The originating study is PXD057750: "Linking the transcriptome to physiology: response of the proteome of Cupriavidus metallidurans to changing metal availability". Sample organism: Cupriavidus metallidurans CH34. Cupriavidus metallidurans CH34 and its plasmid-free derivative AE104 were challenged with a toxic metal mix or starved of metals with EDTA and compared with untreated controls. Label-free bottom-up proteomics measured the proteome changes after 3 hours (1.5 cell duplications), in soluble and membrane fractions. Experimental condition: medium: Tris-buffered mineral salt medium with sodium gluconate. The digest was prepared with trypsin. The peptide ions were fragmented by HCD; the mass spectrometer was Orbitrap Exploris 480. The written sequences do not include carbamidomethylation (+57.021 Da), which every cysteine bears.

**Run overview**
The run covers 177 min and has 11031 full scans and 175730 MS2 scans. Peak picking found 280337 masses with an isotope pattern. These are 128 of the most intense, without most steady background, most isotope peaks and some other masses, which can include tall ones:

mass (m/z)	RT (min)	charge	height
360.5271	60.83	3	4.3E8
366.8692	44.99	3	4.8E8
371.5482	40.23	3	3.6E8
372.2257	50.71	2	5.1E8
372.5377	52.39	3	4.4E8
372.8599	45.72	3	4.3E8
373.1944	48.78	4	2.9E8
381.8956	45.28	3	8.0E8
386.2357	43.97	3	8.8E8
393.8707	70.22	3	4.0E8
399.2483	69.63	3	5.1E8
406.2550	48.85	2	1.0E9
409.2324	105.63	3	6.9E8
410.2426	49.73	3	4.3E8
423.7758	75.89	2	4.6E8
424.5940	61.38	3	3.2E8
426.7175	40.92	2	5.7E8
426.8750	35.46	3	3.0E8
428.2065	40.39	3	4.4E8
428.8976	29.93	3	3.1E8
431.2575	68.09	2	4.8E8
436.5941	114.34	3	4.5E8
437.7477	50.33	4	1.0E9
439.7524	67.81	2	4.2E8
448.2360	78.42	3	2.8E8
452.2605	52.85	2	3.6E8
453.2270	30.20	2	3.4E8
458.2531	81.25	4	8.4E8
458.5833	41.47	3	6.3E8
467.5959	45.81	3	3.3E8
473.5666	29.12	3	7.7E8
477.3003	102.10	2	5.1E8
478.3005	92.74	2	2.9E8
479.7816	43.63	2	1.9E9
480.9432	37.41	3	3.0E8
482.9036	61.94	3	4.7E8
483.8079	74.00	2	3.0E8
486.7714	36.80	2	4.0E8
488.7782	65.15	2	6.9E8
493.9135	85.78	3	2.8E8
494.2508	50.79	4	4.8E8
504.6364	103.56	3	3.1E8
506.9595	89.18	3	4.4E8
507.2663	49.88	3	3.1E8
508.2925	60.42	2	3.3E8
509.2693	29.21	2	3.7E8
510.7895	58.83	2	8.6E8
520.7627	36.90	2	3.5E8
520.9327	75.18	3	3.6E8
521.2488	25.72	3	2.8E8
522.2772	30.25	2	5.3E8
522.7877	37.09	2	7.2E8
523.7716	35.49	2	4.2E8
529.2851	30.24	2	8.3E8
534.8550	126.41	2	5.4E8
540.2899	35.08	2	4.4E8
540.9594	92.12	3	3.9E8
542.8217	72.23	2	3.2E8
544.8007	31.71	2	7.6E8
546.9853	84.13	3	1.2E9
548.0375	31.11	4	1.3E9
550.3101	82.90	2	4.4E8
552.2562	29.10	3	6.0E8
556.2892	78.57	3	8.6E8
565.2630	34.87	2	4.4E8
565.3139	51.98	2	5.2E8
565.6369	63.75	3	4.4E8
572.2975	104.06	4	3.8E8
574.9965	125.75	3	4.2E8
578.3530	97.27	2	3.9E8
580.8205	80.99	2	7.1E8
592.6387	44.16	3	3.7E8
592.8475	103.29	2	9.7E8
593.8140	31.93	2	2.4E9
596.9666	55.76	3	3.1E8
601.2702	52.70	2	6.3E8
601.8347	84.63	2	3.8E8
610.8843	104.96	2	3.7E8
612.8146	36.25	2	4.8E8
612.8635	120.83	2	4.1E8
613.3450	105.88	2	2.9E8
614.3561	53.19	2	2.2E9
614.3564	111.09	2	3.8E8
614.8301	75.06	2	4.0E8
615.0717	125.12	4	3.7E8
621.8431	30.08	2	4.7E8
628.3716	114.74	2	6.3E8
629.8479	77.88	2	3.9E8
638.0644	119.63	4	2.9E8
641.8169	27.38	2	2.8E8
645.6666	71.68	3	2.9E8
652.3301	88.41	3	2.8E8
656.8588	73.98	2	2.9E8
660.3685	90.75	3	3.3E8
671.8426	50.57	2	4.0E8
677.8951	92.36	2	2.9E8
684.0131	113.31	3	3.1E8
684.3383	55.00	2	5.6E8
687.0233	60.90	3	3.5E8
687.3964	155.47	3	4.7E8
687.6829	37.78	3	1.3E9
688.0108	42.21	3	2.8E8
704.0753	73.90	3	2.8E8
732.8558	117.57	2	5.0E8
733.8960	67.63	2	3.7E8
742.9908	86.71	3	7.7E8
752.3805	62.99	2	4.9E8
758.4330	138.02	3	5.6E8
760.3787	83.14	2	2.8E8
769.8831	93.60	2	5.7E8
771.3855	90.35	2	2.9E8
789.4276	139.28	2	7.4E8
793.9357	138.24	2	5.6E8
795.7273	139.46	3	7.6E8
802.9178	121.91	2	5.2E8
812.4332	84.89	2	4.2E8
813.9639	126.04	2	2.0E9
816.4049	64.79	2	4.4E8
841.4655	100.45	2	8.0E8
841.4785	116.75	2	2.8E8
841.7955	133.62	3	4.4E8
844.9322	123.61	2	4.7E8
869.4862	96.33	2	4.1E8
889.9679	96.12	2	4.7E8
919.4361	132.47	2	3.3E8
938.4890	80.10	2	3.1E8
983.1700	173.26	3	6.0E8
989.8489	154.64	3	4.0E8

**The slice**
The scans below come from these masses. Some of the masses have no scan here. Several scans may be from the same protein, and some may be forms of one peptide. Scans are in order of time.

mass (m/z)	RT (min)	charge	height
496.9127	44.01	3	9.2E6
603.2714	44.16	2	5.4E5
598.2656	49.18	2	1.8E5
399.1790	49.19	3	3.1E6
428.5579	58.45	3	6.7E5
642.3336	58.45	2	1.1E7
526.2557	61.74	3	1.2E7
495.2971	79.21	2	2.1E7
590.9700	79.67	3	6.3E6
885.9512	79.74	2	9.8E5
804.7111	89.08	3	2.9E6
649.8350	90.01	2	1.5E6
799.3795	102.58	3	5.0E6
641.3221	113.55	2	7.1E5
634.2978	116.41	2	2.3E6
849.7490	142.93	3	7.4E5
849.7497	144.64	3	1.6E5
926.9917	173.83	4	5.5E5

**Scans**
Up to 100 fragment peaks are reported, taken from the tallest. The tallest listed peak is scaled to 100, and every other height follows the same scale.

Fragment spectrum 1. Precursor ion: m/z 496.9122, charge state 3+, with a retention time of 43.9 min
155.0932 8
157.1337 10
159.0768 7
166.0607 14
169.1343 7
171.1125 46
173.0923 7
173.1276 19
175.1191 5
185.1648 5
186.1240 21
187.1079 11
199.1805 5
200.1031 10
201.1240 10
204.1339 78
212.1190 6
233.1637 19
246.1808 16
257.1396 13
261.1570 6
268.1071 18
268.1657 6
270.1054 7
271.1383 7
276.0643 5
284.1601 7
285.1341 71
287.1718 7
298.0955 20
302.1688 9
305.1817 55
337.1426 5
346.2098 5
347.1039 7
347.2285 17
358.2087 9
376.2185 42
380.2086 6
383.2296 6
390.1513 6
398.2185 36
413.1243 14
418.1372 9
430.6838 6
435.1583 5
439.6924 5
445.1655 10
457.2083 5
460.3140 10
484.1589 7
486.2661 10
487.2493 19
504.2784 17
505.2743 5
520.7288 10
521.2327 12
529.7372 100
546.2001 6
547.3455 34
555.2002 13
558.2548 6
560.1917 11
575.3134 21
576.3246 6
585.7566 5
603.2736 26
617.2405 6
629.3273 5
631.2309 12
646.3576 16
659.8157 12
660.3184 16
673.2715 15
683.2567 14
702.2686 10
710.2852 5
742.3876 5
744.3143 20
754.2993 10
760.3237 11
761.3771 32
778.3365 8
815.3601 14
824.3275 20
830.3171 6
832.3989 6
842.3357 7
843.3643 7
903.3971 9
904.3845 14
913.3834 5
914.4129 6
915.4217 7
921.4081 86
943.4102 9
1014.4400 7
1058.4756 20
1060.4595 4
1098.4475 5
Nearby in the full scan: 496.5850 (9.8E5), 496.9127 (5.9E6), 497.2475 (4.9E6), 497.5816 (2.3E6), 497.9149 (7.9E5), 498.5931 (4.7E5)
Suggested sequence: GIIFHCDAAQATGK
Probability correct: 0.99
Source protein: Cysteine desulfurase IscS (iscS, Q1LPL5)
Peak assignments:
mz,ion
204.1339,y2
305.1817,y3
376.2185,y4
504.2784,y5
575.3134,y6
646.3576,y7
761.3771,y8
921.4081,y9
1058.4756,y10
529.7372,y10^2
603.2736,y11^2
659.8157,y12^2
171.1125,b2
914.4129,b8
186.1240,y2-H2O
187.1079,y2-NH3
287.1718,y3-H2O
358.2087,y4-H2O
486.2661,y5-H2O
487.2493,y5-NH3
629.3273,y7-NH3
903.3971,y9-H2O
904.3845,y9-NH3
520.7288,y10-H2O^2
159.0768,TG internal
173.0923,AT internal
200.1031,AQ internal
233.1637,IF-CO internal
257.1396,FH-CO internal
261.1570,IF internal
271.1383,AAQ internal
276.0643,CD internal
285.1341,FH internal
298.0955,HC internal
347.1039,CDA internal
398.2185,IFH internal
413.1243,HCD internal
418.1372,CDAA internal
445.1655,FHC internal
484.1589,HCDA internal
560.1917,FHCD internal
521.2327,y10-H2O^2 iso1
660.3184,y12^2 iso1
915.4217,b8 iso1

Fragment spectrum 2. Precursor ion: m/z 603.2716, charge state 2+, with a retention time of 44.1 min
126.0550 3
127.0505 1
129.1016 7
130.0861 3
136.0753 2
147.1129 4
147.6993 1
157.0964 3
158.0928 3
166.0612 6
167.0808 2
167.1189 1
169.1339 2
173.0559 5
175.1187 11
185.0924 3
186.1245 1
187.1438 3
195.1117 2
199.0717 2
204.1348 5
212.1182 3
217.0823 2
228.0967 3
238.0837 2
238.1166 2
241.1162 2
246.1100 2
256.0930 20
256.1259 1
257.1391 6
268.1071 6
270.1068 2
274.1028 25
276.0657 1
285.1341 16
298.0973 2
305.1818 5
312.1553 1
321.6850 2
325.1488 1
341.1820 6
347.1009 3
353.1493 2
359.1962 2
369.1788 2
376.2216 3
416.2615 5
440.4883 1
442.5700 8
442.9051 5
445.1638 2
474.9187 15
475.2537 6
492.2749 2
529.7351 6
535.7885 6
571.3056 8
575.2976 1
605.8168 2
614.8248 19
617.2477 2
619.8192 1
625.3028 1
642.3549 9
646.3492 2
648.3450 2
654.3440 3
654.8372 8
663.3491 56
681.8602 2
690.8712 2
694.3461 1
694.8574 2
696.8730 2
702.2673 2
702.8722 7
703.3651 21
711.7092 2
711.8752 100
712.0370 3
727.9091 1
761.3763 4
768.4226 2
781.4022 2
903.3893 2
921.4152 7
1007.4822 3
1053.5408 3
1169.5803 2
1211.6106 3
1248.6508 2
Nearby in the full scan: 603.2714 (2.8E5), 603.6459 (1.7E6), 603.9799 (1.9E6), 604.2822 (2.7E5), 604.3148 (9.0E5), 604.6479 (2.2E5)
Against scan 1, the neutral mass is about 283.19 Da lighter. Recurring here: that scan's y2, y3, y4, y7, y8, y9 and y10^2.
Suggested sequence: FHCDAAQATGK
Probability correct: 0.90
Source protein: Cysteine desulfurase IscS (iscS, Q1LPL5)
Peak assignments:
mz,ion
147.1129,y1
204.1348,y2
305.1818,y3
376.2216,y4
646.3492,y7
761.3763,y8
921.4152,y9
529.7351,y10^2
285.1341,b2
445.1638,b3
702.2673,b6
129.1016,y1-H2O
130.0861,y1-NH3
186.1245,y2-H2O
359.1962,y4-NH3
903.3893,y9-H2O
257.1391,a2

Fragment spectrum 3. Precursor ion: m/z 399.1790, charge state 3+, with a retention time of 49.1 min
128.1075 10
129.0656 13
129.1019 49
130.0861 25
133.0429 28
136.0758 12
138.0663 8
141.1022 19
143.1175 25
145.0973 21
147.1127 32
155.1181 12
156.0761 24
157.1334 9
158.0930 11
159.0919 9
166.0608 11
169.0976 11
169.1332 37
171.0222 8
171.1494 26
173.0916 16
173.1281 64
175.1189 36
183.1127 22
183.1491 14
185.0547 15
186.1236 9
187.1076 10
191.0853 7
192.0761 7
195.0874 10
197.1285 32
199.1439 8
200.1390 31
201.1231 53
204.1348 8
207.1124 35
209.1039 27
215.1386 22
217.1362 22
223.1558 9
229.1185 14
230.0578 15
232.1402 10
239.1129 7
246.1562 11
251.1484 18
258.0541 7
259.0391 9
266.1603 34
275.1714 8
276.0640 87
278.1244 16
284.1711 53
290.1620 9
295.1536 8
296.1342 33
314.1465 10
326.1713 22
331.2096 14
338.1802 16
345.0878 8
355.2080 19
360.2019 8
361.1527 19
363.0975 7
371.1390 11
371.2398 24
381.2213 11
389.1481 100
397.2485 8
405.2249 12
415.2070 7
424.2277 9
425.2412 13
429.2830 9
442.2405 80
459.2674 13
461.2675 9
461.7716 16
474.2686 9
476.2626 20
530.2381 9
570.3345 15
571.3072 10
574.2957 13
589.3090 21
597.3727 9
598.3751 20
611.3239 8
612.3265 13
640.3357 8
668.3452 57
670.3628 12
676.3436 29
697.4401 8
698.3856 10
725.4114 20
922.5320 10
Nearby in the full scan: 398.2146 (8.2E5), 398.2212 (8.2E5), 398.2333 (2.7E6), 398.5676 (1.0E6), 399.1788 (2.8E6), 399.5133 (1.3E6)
Suggested sequence: CDLMSFSAHK
Probability correct: 0.99
Source protein: Cysteine desulfurase IscS (iscS, Q1LPL5)
Peak assignments:
mz,ion
147.1127,y1
284.1711,y2
355.2080,y3
442.2405,y4
589.3090,y5
676.3436,y6
276.0640,b2
389.1481,b3
129.1019,y1-H2O
130.0861,y1-NH3
266.1603,y2-H2O
338.1802,y3-NH3
424.2277,y4-H2O
258.0541,b2-H2O
371.1390,b3-H2O
133.0429,a1
361.1527,a3
278.1244,SAH-H2O internal
296.1342,SAH internal
Probable co-eluting peptide: HGPLAFDQVGR (3+, m/z 399.54): y1 175.1189, b2 195.0874, y2 232.1402, y3 331.2096, b4 405.2249, y4 459.2674, b5 476.2626, y5 574.2957

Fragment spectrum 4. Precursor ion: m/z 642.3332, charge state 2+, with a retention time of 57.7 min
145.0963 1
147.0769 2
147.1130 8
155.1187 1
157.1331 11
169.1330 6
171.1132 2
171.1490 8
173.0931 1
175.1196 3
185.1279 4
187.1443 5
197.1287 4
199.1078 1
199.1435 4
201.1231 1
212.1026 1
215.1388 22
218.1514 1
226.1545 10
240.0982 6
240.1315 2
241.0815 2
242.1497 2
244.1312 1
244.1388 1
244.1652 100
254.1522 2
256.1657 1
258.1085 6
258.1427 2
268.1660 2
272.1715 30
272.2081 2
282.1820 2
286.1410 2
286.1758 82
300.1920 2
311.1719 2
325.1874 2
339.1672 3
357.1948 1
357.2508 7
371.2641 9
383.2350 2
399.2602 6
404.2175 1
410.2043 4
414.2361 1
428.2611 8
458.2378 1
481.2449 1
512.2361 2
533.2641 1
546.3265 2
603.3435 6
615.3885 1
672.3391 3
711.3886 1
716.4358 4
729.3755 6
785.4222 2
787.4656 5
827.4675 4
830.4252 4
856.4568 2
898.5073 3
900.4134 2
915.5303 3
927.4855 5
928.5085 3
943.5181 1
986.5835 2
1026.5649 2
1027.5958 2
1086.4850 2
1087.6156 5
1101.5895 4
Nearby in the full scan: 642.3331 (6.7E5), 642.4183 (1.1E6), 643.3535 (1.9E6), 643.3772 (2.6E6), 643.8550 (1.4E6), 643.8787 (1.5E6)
Suggested sequence: EQVAALVDADPR
Probability correct: 0.99
Source protein: Cysteine desulfurase IscS (iscS, Q1LPL5)
Peak assignments:
mz,ion
175.1196,y1
272.1715,y2
458.2378,y4
672.3391,y6
785.4222,y7
856.4568,y8
927.4855,y9
1026.5649,y10
258.1085,b2
240.0982,b2-H2O
241.0815,b2-NH3
339.1672,b3-H2O
410.2043,b4-H2O
481.2449,b5-H2O

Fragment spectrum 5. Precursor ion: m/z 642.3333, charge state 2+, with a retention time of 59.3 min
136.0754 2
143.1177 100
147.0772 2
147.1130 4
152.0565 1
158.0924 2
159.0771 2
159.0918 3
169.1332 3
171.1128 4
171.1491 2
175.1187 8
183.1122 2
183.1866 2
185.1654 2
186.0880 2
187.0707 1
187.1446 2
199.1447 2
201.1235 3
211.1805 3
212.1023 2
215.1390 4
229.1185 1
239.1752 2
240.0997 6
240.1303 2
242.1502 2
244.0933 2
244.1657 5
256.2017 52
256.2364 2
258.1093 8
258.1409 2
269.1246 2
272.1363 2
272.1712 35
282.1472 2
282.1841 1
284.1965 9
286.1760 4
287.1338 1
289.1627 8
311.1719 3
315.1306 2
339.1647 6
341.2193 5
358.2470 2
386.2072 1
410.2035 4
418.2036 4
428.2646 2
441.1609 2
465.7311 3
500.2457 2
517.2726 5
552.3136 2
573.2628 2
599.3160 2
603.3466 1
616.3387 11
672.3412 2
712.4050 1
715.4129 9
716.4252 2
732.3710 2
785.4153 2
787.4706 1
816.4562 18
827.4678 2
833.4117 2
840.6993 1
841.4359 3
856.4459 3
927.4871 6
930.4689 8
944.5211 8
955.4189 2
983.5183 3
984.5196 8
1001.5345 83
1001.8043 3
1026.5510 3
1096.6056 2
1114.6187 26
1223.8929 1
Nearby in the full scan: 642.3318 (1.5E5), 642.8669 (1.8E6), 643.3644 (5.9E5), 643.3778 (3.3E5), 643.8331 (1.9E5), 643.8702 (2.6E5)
The same precursor as scan 4, but 2 min later. Shared peaks include scan 4's b2, y1, y2, y7, y8, y9 and y10.
Suggested sequence: EQVAALVDADPR
Probability correct: 0.90
Source protein: Cysteine desulfurase IscS (iscS, Q1LPL5)
Peak assignments:
mz,ion
175.1187,y1
272.1712,y2
573.2628,y5
785.4153,y7
856.4459,y8
927.4871,y9
1026.5510,y10
258.1093,b2
158.0924,y1-NH3
240.0997,b2-H2O
339.1647,b3-H2O
410.2035,b4-H2O

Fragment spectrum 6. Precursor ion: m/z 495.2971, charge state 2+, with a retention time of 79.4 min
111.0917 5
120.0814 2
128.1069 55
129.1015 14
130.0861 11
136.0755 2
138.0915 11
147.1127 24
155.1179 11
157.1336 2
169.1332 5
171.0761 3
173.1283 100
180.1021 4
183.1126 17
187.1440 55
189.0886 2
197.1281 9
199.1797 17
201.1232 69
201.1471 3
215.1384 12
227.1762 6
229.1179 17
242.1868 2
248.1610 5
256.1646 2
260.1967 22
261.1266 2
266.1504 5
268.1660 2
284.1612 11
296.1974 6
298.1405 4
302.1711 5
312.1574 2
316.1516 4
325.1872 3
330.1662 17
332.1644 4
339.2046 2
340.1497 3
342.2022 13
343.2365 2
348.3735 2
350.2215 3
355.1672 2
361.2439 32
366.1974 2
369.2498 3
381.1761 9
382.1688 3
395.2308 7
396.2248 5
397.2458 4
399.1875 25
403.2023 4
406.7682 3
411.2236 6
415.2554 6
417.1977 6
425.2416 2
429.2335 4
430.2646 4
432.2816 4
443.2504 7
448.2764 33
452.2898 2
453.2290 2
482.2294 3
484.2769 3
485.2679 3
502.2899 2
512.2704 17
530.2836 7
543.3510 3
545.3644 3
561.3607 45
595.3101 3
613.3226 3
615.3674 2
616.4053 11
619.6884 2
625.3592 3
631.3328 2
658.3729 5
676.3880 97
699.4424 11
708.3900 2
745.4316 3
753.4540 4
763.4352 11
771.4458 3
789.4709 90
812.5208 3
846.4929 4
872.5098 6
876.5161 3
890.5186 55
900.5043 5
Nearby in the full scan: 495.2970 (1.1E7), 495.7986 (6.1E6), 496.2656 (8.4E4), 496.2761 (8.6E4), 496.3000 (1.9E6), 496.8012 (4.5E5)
Suggested sequence: VTIDLSTLK
Probability correct: 0.99
Source protein: Cysteine desulfurase IscS (iscS, Q1LPL5)
Peak assignments:
mz,ion
147.1127,y1
260.1967,y2
361.2439,y3
448.2764,y4
561.3607,y5
676.3880,y6
789.4709,y7
890.5186,y8
201.1232,b2
429.2335,b4
129.1015,y1-H2O
130.0861,y1-NH3
242.1868,y2-H2O
343.2365,y3-H2O
430.2646,y4-H2O
543.3510,y5-H2O
658.3729,y6-H2O
872.5098,y8-H2O
183.1126,b2-H2O
296.1974,b3-H2O
411.2236,b4-H2O
173.1283,a2
171.0761,ST-H2O internal
187.1440,TI-CO internal
189.0886,ST internal
197.1281,TI-H2O internal
215.1384,TI internal
229.1179,ID internal
284.1612,LST-H2O internal
298.1405,DLS-H2O internal
302.1711,LST internal
312.1574,TID-H2O internal
316.1516,DLS internal
330.1662,TID internal
342.2022,IDL internal
415.2554,LSTL internal
417.1977,DLST internal
443.2504,TIDL internal
Probable co-eluting peptide: ILM[Oxidation]ALALTK (2+, m/z 495.31): b2 227.1762, y2 248.1610, y4 432.2816, y5 545.3644, y6 616.4053, y7 763.4352, y8 876.5161

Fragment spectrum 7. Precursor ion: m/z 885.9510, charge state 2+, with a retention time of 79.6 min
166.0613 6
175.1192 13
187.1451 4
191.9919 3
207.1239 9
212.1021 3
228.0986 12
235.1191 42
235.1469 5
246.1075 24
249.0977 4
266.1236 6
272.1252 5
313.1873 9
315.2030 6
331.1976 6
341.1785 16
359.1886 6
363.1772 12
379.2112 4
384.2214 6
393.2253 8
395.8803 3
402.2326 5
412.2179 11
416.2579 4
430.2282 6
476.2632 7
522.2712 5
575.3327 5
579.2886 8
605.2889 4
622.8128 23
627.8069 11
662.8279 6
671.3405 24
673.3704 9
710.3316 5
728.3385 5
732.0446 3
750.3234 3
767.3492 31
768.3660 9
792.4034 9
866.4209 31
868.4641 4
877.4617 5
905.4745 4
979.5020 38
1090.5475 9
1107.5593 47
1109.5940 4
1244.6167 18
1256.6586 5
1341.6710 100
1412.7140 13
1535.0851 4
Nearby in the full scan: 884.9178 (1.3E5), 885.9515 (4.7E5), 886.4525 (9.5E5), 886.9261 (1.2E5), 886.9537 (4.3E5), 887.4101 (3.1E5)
Suggested sequence: SGTLAPHQIVGMGEAFR
Probability correct: 0.99
Source protein: Cysteine desulfurase IscS (iscS, Q1LPL5)
Peak assignments:
mz,ion
175.1192,y1
393.2253,y3
522.2712,y4
579.2886,y5
710.3316,y6
767.3492,y7
866.4209,y8
979.5020,y9
1107.5593,y10
1244.6167,y11
622.8128,y11^2
1341.6710,y12
671.3405,y12^2
1412.7140,y13
246.1075,b3
359.1886,b4
430.2282,b5
792.4034,b8
905.4745,b9
750.3234,y7-NH3
1090.5475,y10-NH3
662.8279,y12-NH3^2
228.0986,b3-H2O
341.1785,b4-H2O
412.2179,b5-H2O
331.1976,a4
402.2326,a5
207.1239,PH-CO internal
235.1191,PH internal
266.1236,HQ internal
363.1772,PHQ internal
379.2112,HQI internal
476.2632,PHQI internal
575.3327,PHQIV internal

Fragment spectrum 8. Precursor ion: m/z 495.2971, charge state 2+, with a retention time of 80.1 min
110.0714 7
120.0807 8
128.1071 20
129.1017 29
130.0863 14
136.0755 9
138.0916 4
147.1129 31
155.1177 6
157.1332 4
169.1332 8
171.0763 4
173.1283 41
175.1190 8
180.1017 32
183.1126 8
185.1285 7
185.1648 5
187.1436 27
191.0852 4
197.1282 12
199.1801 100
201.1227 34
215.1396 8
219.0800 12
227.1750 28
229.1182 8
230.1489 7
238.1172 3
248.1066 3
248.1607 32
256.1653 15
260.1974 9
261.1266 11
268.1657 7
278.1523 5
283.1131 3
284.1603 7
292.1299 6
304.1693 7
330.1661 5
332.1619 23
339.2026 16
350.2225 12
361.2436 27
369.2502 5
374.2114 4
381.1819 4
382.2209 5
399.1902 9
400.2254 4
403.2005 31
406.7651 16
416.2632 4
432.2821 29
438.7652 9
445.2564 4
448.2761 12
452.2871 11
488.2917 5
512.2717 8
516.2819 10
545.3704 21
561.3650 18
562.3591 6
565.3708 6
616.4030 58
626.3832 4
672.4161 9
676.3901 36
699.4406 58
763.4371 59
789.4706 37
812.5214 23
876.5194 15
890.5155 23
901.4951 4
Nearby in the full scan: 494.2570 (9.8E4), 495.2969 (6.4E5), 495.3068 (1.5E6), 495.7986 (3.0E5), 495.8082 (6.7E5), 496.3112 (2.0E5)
The same precursor as scan 6. Recurring here: scan 6's y1, y2, y3, y4, y5, y6, y7 and y8.
Suggested sequence: VTIDLSTLK
Probability correct: 0.99
Source protein: Cysteine desulfurase IscS (iscS, Q1LPL5)
Peak assignments:
mz,ion
147.1129,y1
260.1974,y2
361.2436,y3
448.2761,y4
561.3650,y5
676.3901,y6
789.4706,y7
890.5155,y8
201.1227,b2
129.1017,y1-H2O
130.0863,y1-NH3
183.1126,b2-H2O
173.1283,a2
330.1661,TID internal
Probable co-eluting peptide: ILM[Oxidation]ALALTK (2+, m/z 495.31): b2 227.1750, y2 248.1607, b3 374.2114, y4 432.2821, y6 616.4030, y7 763.4371, y8 876.5194

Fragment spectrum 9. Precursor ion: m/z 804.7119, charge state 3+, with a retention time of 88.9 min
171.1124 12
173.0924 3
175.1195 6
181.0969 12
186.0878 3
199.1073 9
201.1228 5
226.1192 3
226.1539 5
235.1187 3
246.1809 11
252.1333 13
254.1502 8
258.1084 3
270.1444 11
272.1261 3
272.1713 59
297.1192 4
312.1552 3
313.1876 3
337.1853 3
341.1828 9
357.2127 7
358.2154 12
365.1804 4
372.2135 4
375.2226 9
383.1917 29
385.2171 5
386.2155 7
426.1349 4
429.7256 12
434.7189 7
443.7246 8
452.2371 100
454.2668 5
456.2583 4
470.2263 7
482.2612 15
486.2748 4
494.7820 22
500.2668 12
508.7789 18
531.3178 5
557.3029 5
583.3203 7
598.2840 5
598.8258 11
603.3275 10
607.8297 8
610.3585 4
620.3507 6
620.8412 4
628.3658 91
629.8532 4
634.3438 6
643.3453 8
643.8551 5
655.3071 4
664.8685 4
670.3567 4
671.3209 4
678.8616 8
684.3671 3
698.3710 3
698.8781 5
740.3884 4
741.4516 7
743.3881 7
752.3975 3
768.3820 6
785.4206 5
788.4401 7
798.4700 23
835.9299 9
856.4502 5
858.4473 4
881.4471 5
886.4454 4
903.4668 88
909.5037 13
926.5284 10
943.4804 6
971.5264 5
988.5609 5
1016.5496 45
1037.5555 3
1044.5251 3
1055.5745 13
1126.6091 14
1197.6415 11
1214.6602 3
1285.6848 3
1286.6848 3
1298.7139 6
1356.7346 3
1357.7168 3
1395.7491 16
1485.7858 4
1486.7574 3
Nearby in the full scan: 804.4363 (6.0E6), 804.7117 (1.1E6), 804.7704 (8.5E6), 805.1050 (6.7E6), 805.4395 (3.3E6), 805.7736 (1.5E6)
Suggested sequence: STTPHFPIYM[Oxidation]DYSATTPVDPR
Probability correct: 0.90
Source protein: Cysteine desulfurase IscS (iscS, Q1LPL5)
Peak assignments:
mz,ion
175.1195,y1
272.1713,y2
486.2748,y4
583.3203,y5
684.3671,y6
785.4206,y7
856.4502,y8
943.4804,y9
671.3209,b6
768.3820,b7
881.4471,b8
1044.5251,b9
272.1261,b3-H2O

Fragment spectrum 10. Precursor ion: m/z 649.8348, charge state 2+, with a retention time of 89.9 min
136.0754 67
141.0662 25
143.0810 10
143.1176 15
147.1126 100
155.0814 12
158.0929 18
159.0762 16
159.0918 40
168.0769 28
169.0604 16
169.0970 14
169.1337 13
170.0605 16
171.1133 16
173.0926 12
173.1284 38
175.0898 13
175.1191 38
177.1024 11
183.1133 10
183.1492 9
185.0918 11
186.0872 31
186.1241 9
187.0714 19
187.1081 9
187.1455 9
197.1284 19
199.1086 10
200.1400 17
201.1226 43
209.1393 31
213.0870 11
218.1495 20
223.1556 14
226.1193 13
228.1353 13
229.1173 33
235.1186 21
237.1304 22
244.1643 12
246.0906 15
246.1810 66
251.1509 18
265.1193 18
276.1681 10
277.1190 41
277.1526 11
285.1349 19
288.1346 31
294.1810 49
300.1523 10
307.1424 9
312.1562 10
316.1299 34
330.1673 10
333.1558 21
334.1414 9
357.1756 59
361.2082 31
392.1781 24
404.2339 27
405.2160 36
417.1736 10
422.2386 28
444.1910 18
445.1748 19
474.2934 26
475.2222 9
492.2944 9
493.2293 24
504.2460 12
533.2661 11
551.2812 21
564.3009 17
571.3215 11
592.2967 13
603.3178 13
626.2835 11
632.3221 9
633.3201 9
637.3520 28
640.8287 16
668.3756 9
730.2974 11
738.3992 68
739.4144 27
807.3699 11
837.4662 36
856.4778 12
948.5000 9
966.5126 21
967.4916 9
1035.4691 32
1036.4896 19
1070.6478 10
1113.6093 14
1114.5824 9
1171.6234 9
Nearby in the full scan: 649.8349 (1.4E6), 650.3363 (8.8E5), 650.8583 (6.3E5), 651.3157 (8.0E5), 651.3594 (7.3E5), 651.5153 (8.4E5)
Suggested sequence: QGFEVTYLDVK
Probability correct: 0.99
Source protein: Cysteine desulfurase IscS (iscS, Q1LPL5)
Peak assignments:
mz,ion
147.1126,y1
246.1810,y2
361.2082,y3
474.2934,y4
637.3520,y5
738.3992,y6
837.4662,y7
966.5126,y8
186.0872,b2
333.1558,b3
948.5000,y8-H2O
168.0769,b2-H2O
169.0604,b2-NH3
316.1299,b3-NH3
444.1910,b4-H2O
445.1748,b4-NH3
807.3699,b7-H2O
1035.4691,b9-H2O
158.0929,a2
640.8287,parent-H2O^2
312.1562,EVT-H2O internal
330.1673,EVT internal
334.1414,GFE internal
392.1781,YLD internal
493.2293,EVTY internal
136.0754,imm(Y)

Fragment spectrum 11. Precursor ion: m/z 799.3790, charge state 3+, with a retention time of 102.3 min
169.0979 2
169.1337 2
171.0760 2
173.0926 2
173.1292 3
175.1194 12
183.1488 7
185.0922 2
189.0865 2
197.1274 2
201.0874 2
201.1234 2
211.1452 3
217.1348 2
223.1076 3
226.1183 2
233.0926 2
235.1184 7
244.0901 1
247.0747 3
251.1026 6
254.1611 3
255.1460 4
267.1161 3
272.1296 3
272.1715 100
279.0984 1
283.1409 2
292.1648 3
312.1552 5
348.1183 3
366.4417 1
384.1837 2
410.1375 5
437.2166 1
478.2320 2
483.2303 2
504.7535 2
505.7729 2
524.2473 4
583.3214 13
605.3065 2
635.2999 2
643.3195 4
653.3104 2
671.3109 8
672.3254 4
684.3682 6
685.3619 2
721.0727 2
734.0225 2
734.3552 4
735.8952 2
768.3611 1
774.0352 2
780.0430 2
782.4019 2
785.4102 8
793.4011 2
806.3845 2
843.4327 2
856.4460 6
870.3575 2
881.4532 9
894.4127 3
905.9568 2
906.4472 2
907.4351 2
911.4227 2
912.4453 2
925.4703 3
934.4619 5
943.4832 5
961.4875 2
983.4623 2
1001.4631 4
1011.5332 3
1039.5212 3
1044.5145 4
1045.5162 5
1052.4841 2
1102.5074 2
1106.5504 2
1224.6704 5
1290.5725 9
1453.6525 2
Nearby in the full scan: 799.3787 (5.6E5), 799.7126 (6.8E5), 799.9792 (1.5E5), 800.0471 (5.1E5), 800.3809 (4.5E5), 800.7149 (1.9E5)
Relative to scan 9, this peptide measures about 16.00 Da lighter. Recurring here: scan 9's b9, y1, y2, y5, y6, y7, y8 and y9.
Suggested sequence: STTPHFPIYMDYSATTPVDPR
Probability correct: 0.99
Source protein: Cysteine desulfurase IscS (iscS, Q1LPL5)
Peak assignments:
mz,ion
175.1194,y1
272.1715,y2
583.3214,y5
292.1648,y5^2
684.3682,y6
785.4102,y7
856.4460,y8
943.4832,y9
1106.5504,y10
189.0865,b2
524.2473,b5
671.3109,b6
768.3611,b7
881.4532,b8
1044.5145,b9
1290.5725,b11
1453.6525,b12
254.1611,y2-H2O
255.1460,y2-NH3
925.4703,y9-H2O
806.3845,y14-NH3^2
171.0760,b2-H2O
653.3104,b6-H2O
1102.5074,b20-H2O^2
643.3195,a6
169.1337,PV-CO internal
173.0926,AT internal
183.1488,PI-CO internal
197.1274,PV internal
211.1452,PI internal
223.1076,YS-CO internal
233.0926,YS-H2O internal
235.1184,PH internal
247.0747,MD internal
251.1026,YS internal
279.0984,DY internal
312.1552,PVD internal
410.1375,YMD internal
437.2166,TTPH internal

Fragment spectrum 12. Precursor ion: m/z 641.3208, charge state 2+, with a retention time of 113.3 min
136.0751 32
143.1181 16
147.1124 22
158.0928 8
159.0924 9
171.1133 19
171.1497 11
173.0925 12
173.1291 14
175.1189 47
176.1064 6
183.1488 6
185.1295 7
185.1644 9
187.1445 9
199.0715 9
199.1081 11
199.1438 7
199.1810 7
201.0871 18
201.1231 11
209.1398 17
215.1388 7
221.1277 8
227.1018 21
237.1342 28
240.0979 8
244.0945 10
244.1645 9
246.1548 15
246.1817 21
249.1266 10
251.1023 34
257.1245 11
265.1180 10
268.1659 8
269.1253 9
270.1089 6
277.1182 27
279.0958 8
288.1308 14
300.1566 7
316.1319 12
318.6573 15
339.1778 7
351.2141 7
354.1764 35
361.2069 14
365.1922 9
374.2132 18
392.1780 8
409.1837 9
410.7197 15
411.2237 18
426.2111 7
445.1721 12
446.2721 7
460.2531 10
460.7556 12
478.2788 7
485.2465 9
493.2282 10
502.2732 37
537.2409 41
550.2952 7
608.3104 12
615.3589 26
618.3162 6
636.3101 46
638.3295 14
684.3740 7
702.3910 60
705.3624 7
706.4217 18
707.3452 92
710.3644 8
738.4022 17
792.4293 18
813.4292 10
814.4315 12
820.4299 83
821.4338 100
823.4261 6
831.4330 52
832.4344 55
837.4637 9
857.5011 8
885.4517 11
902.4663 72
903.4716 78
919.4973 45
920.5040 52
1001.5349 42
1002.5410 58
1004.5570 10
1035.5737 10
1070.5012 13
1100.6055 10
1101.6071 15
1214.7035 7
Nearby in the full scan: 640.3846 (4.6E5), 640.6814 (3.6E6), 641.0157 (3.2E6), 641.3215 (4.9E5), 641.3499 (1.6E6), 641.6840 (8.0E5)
Relative to scan 10, this peptide measures about 17.03 Da lighter. Shared peaks include scan 10's y1, y2, y3, y6 and y7. Moved by the same mass: scan 10's b3 to 316.1319.
Suggested sequence: [Gln->pyro-Glu]-QGFEVTYLDVK
Probability correct: 0.90
Source protein: Cysteine desulfurase IscS (iscS, Q1LPL5)
Peak assignments:
mz,ion
147.1124,y1
246.1817,y2
361.2069,y3
738.4022,y6
837.4637,y7
316.1319,b3
445.1721,b4
410.7197,y7-NH3^2
288.1308,a3
136.0751,imm(Y)
Probable co-eluting peptide: HVGDQVALVVAESLQQAR (3+, m/z 640.68): y1 175.1189, b2 237.1342, y2 246.1548, y3 374.2132, b4 409.1837, y4 502.2732, b5 537.2409, y5 615.3589, b6 636.3101, y6 702.3910, b7 707.3452, b8 820.4299, y7 831.4330, y8 902.4663, b9 919.4973, y9 1001.5349, y10 1100.6055

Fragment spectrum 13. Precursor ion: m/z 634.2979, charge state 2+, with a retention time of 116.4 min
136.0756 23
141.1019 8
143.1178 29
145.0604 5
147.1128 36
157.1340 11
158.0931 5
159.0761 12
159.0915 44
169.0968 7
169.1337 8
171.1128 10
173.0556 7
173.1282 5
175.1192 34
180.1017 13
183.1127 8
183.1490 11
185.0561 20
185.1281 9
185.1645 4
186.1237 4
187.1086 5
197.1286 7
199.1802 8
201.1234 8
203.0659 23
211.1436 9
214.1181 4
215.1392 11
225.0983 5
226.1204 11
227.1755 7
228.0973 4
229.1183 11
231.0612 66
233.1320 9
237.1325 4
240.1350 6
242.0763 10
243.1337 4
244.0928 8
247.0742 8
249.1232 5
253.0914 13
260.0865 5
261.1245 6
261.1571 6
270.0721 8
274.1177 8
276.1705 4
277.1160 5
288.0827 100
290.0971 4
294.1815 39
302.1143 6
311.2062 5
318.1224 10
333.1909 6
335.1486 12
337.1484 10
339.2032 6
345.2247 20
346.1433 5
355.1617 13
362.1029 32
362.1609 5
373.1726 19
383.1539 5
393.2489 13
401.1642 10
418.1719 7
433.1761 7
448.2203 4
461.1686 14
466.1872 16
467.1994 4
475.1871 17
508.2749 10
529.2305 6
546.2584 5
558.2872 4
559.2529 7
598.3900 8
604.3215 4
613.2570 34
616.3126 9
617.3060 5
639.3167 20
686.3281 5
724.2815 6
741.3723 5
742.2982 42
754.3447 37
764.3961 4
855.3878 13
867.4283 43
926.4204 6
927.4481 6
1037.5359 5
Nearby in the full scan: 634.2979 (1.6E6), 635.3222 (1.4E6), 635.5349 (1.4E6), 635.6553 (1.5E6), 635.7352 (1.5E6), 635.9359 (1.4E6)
Suggested sequence: DDGLIDMDVFK
Probability correct: 0.99
Source protein: Cysteine desulfurase IscS (iscS, Q1LPL5)
Peak assignments:
mz,ion
147.1128,y1
294.1815,y2
393.2489,y3
508.2749,y4
639.3167,y5
754.3447,y6
867.4283,y7
1037.5359,y9
231.0612,b2
288.0827,b3
401.1642,b4
276.1705,y2-H2O
270.0721,b3-H2O
383.1539,b4-H2O
203.0659,a2
260.0865,a3
373.1726,a4
346.1433,MDV internal
362.1029,DMD internal
461.1686,DMDV internal
475.1871,IDMD internal

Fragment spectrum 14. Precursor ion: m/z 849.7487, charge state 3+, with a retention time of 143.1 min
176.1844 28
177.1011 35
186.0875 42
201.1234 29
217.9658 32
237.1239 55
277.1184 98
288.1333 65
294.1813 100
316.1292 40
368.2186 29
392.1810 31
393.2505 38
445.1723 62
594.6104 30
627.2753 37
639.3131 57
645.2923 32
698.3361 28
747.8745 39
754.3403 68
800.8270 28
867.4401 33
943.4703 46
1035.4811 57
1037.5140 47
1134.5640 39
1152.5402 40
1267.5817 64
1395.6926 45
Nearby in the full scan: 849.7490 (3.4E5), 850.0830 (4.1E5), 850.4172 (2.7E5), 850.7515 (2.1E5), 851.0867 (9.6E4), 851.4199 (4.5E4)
Relative to scan 13, the neutral mass is about 1279.64 Da heavier. Shared peaks include that scan's y2, y3, y5, y6, y7 and y9.
Suggested sequence: QGFEVTYLDVKDDGLIDMDVFK
Probability correct: 0.99
Source protein: Cysteine desulfurase IscS (iscS, Q1LPL5)
Peak assignments:
mz,ion
294.1813,y2
393.2505,y3
639.3131,y5
754.3403,y6
867.4401,y7
1037.5140,y9
1267.5817,y11
747.8745,y13^2
943.4703,y16^2
186.0875,b2
1152.5402,b10
1395.6926,b12
698.3361,b12^2
316.1292,b3-NH3
445.1723,b4-NH3
645.2923,b6-NH3
1035.4811,b9-H2O
1134.5640,b10-H2O
201.1234,VT internal
277.1184,FE internal
392.1810,YLD internal

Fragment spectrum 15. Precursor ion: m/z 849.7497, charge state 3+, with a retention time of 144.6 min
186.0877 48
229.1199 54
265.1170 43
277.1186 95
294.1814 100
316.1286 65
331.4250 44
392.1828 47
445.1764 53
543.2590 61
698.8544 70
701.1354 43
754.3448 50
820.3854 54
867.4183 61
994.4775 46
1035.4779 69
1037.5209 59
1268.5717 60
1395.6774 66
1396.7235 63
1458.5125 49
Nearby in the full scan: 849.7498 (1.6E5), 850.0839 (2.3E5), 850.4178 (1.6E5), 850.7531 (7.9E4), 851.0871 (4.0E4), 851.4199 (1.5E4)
The same precursor as scan 14, but 2 min later. The peaks in common include scan 14's b2, b12, y2, y6 and y9.
Suggested sequence: QGFEVTYLDVKDDGLIDMDVFK
Probability correct: 0.90
Source protein: Cysteine desulfurase IscS (iscS, Q1LPL5)
Peak assignments:
mz,ion
294.1814,y2
754.3448,y6
867.4183,y7
1037.5209,y9
186.0877,b2
1395.6774,b12
316.1286,b3-NH3
445.1764,b4-NH3
543.2590,b5-H2O
1035.4779,b9-H2O
229.1199,EV internal
265.1170,TY internal
277.1186,FE internal
392.1828,YLD internal

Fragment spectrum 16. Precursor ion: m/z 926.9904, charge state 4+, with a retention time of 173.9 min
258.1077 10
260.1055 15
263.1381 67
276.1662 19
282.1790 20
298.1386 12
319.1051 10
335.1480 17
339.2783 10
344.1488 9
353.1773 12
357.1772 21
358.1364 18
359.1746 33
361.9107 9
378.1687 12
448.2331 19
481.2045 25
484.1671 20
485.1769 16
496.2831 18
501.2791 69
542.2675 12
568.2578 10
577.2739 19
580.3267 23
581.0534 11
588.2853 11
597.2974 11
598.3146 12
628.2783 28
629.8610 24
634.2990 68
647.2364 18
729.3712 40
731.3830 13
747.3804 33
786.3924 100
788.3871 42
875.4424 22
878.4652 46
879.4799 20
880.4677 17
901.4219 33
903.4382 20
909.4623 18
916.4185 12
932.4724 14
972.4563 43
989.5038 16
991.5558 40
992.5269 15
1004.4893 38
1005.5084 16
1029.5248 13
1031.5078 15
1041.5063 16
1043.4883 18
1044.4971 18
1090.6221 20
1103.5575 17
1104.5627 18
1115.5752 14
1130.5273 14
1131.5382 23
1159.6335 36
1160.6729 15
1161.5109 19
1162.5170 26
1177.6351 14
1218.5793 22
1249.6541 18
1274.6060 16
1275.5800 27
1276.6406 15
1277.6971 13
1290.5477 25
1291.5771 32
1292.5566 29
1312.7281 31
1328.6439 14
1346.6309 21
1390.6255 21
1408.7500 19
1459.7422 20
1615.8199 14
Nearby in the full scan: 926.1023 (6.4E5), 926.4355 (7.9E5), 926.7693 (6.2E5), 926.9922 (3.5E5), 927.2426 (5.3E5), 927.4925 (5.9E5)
Suggested sequence: [Gln->pyro-Glu]-QAIRPDTILVSVMLVNNEIGVIQDVEQIGEICR
Probability correct: 0.99
Source protein: Cysteine desulfurase IscS (iscS, Q1LPL5)
Peak assignments:
mz,ion
335.1480,y2
448.2331,y3
577.2739,y4
634.2990,y5
747.3804,y6
875.4424,y7
1004.4893,y8
1103.5575,y9
1218.5793,y10
1346.6309,y11
1459.7422,y12
1615.8199,y14
878.4652,b8
991.5558,b9
496.2831,b9^2
1090.6221,b10
1177.6351,b11
729.3712,y6-H2O
1328.6439,y11-H2O
1159.6335,b11-H2O
580.3267,b11-H2O^2
629.8610,b12-H2O^2
357.1772,NEI internal
358.1364,NNE internal
1104.5627,y9 iso1
Probable co-eluting peptide: NMITGAAQMDGAILVCSAADGPMPQTR (3+, m/z 926.10): y2 276.1662, b3 359.1746, y4 501.2791, y7 786.3924, y8 901.4219, y9 972.4563, y10 1043.4883, y11 1130.5273, y12 1290.5477

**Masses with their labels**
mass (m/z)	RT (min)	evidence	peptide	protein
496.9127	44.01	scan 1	GIIFHCDAAQATGK	iscS
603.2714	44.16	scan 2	FHCDAAQATGK	iscS
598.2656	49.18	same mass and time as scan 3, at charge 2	CDLMSFSAHK	iscS
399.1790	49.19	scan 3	CDLMSFSAHK	iscS
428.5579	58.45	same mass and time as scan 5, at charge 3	EQVAALVDADPR	iscS
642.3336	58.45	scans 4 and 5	EQVAALVDADPR	iscS
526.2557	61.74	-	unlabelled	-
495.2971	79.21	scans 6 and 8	VTIDLSTLK	iscS
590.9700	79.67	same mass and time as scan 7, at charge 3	SGTLAPHQIVGMGEAFR	iscS
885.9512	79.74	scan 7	SGTLAPHQIVGMGEAFR	iscS
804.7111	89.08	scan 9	STTPHFPIYM[Oxidation]DYSATTPVDPR	iscS
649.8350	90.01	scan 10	QGFEVTYLDVK	iscS
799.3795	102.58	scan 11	STTPHFPIYMDYSATTPVDPR	iscS
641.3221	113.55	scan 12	[Gln->pyro-Glu]-QGFEVTYLDVK	iscS
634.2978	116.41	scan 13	DDGLIDMDVFK	iscS
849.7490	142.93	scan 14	QGFEVTYLDVKDDGLIDMDVFK	iscS
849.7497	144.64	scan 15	QGFEVTYLDVKDDGLIDMDVFK	iscS
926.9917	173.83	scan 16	[Gln->pyro-Glu]-QAIRPDTILVSVMLVNNEIGVIQDVEQIGEICR	iscS

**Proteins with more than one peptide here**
- Scans 1, 2, 3, 4, 5, 6, 7, 8, 9, 10, 11, 12, 13, 14, 15 and 16: 11 peptides of Cysteine desulfurase IscS (iscS, Q1LPL5). These scans cover residues 2-22, 58-69, 119-173, 176-208 and 243-259 of its 406 residues.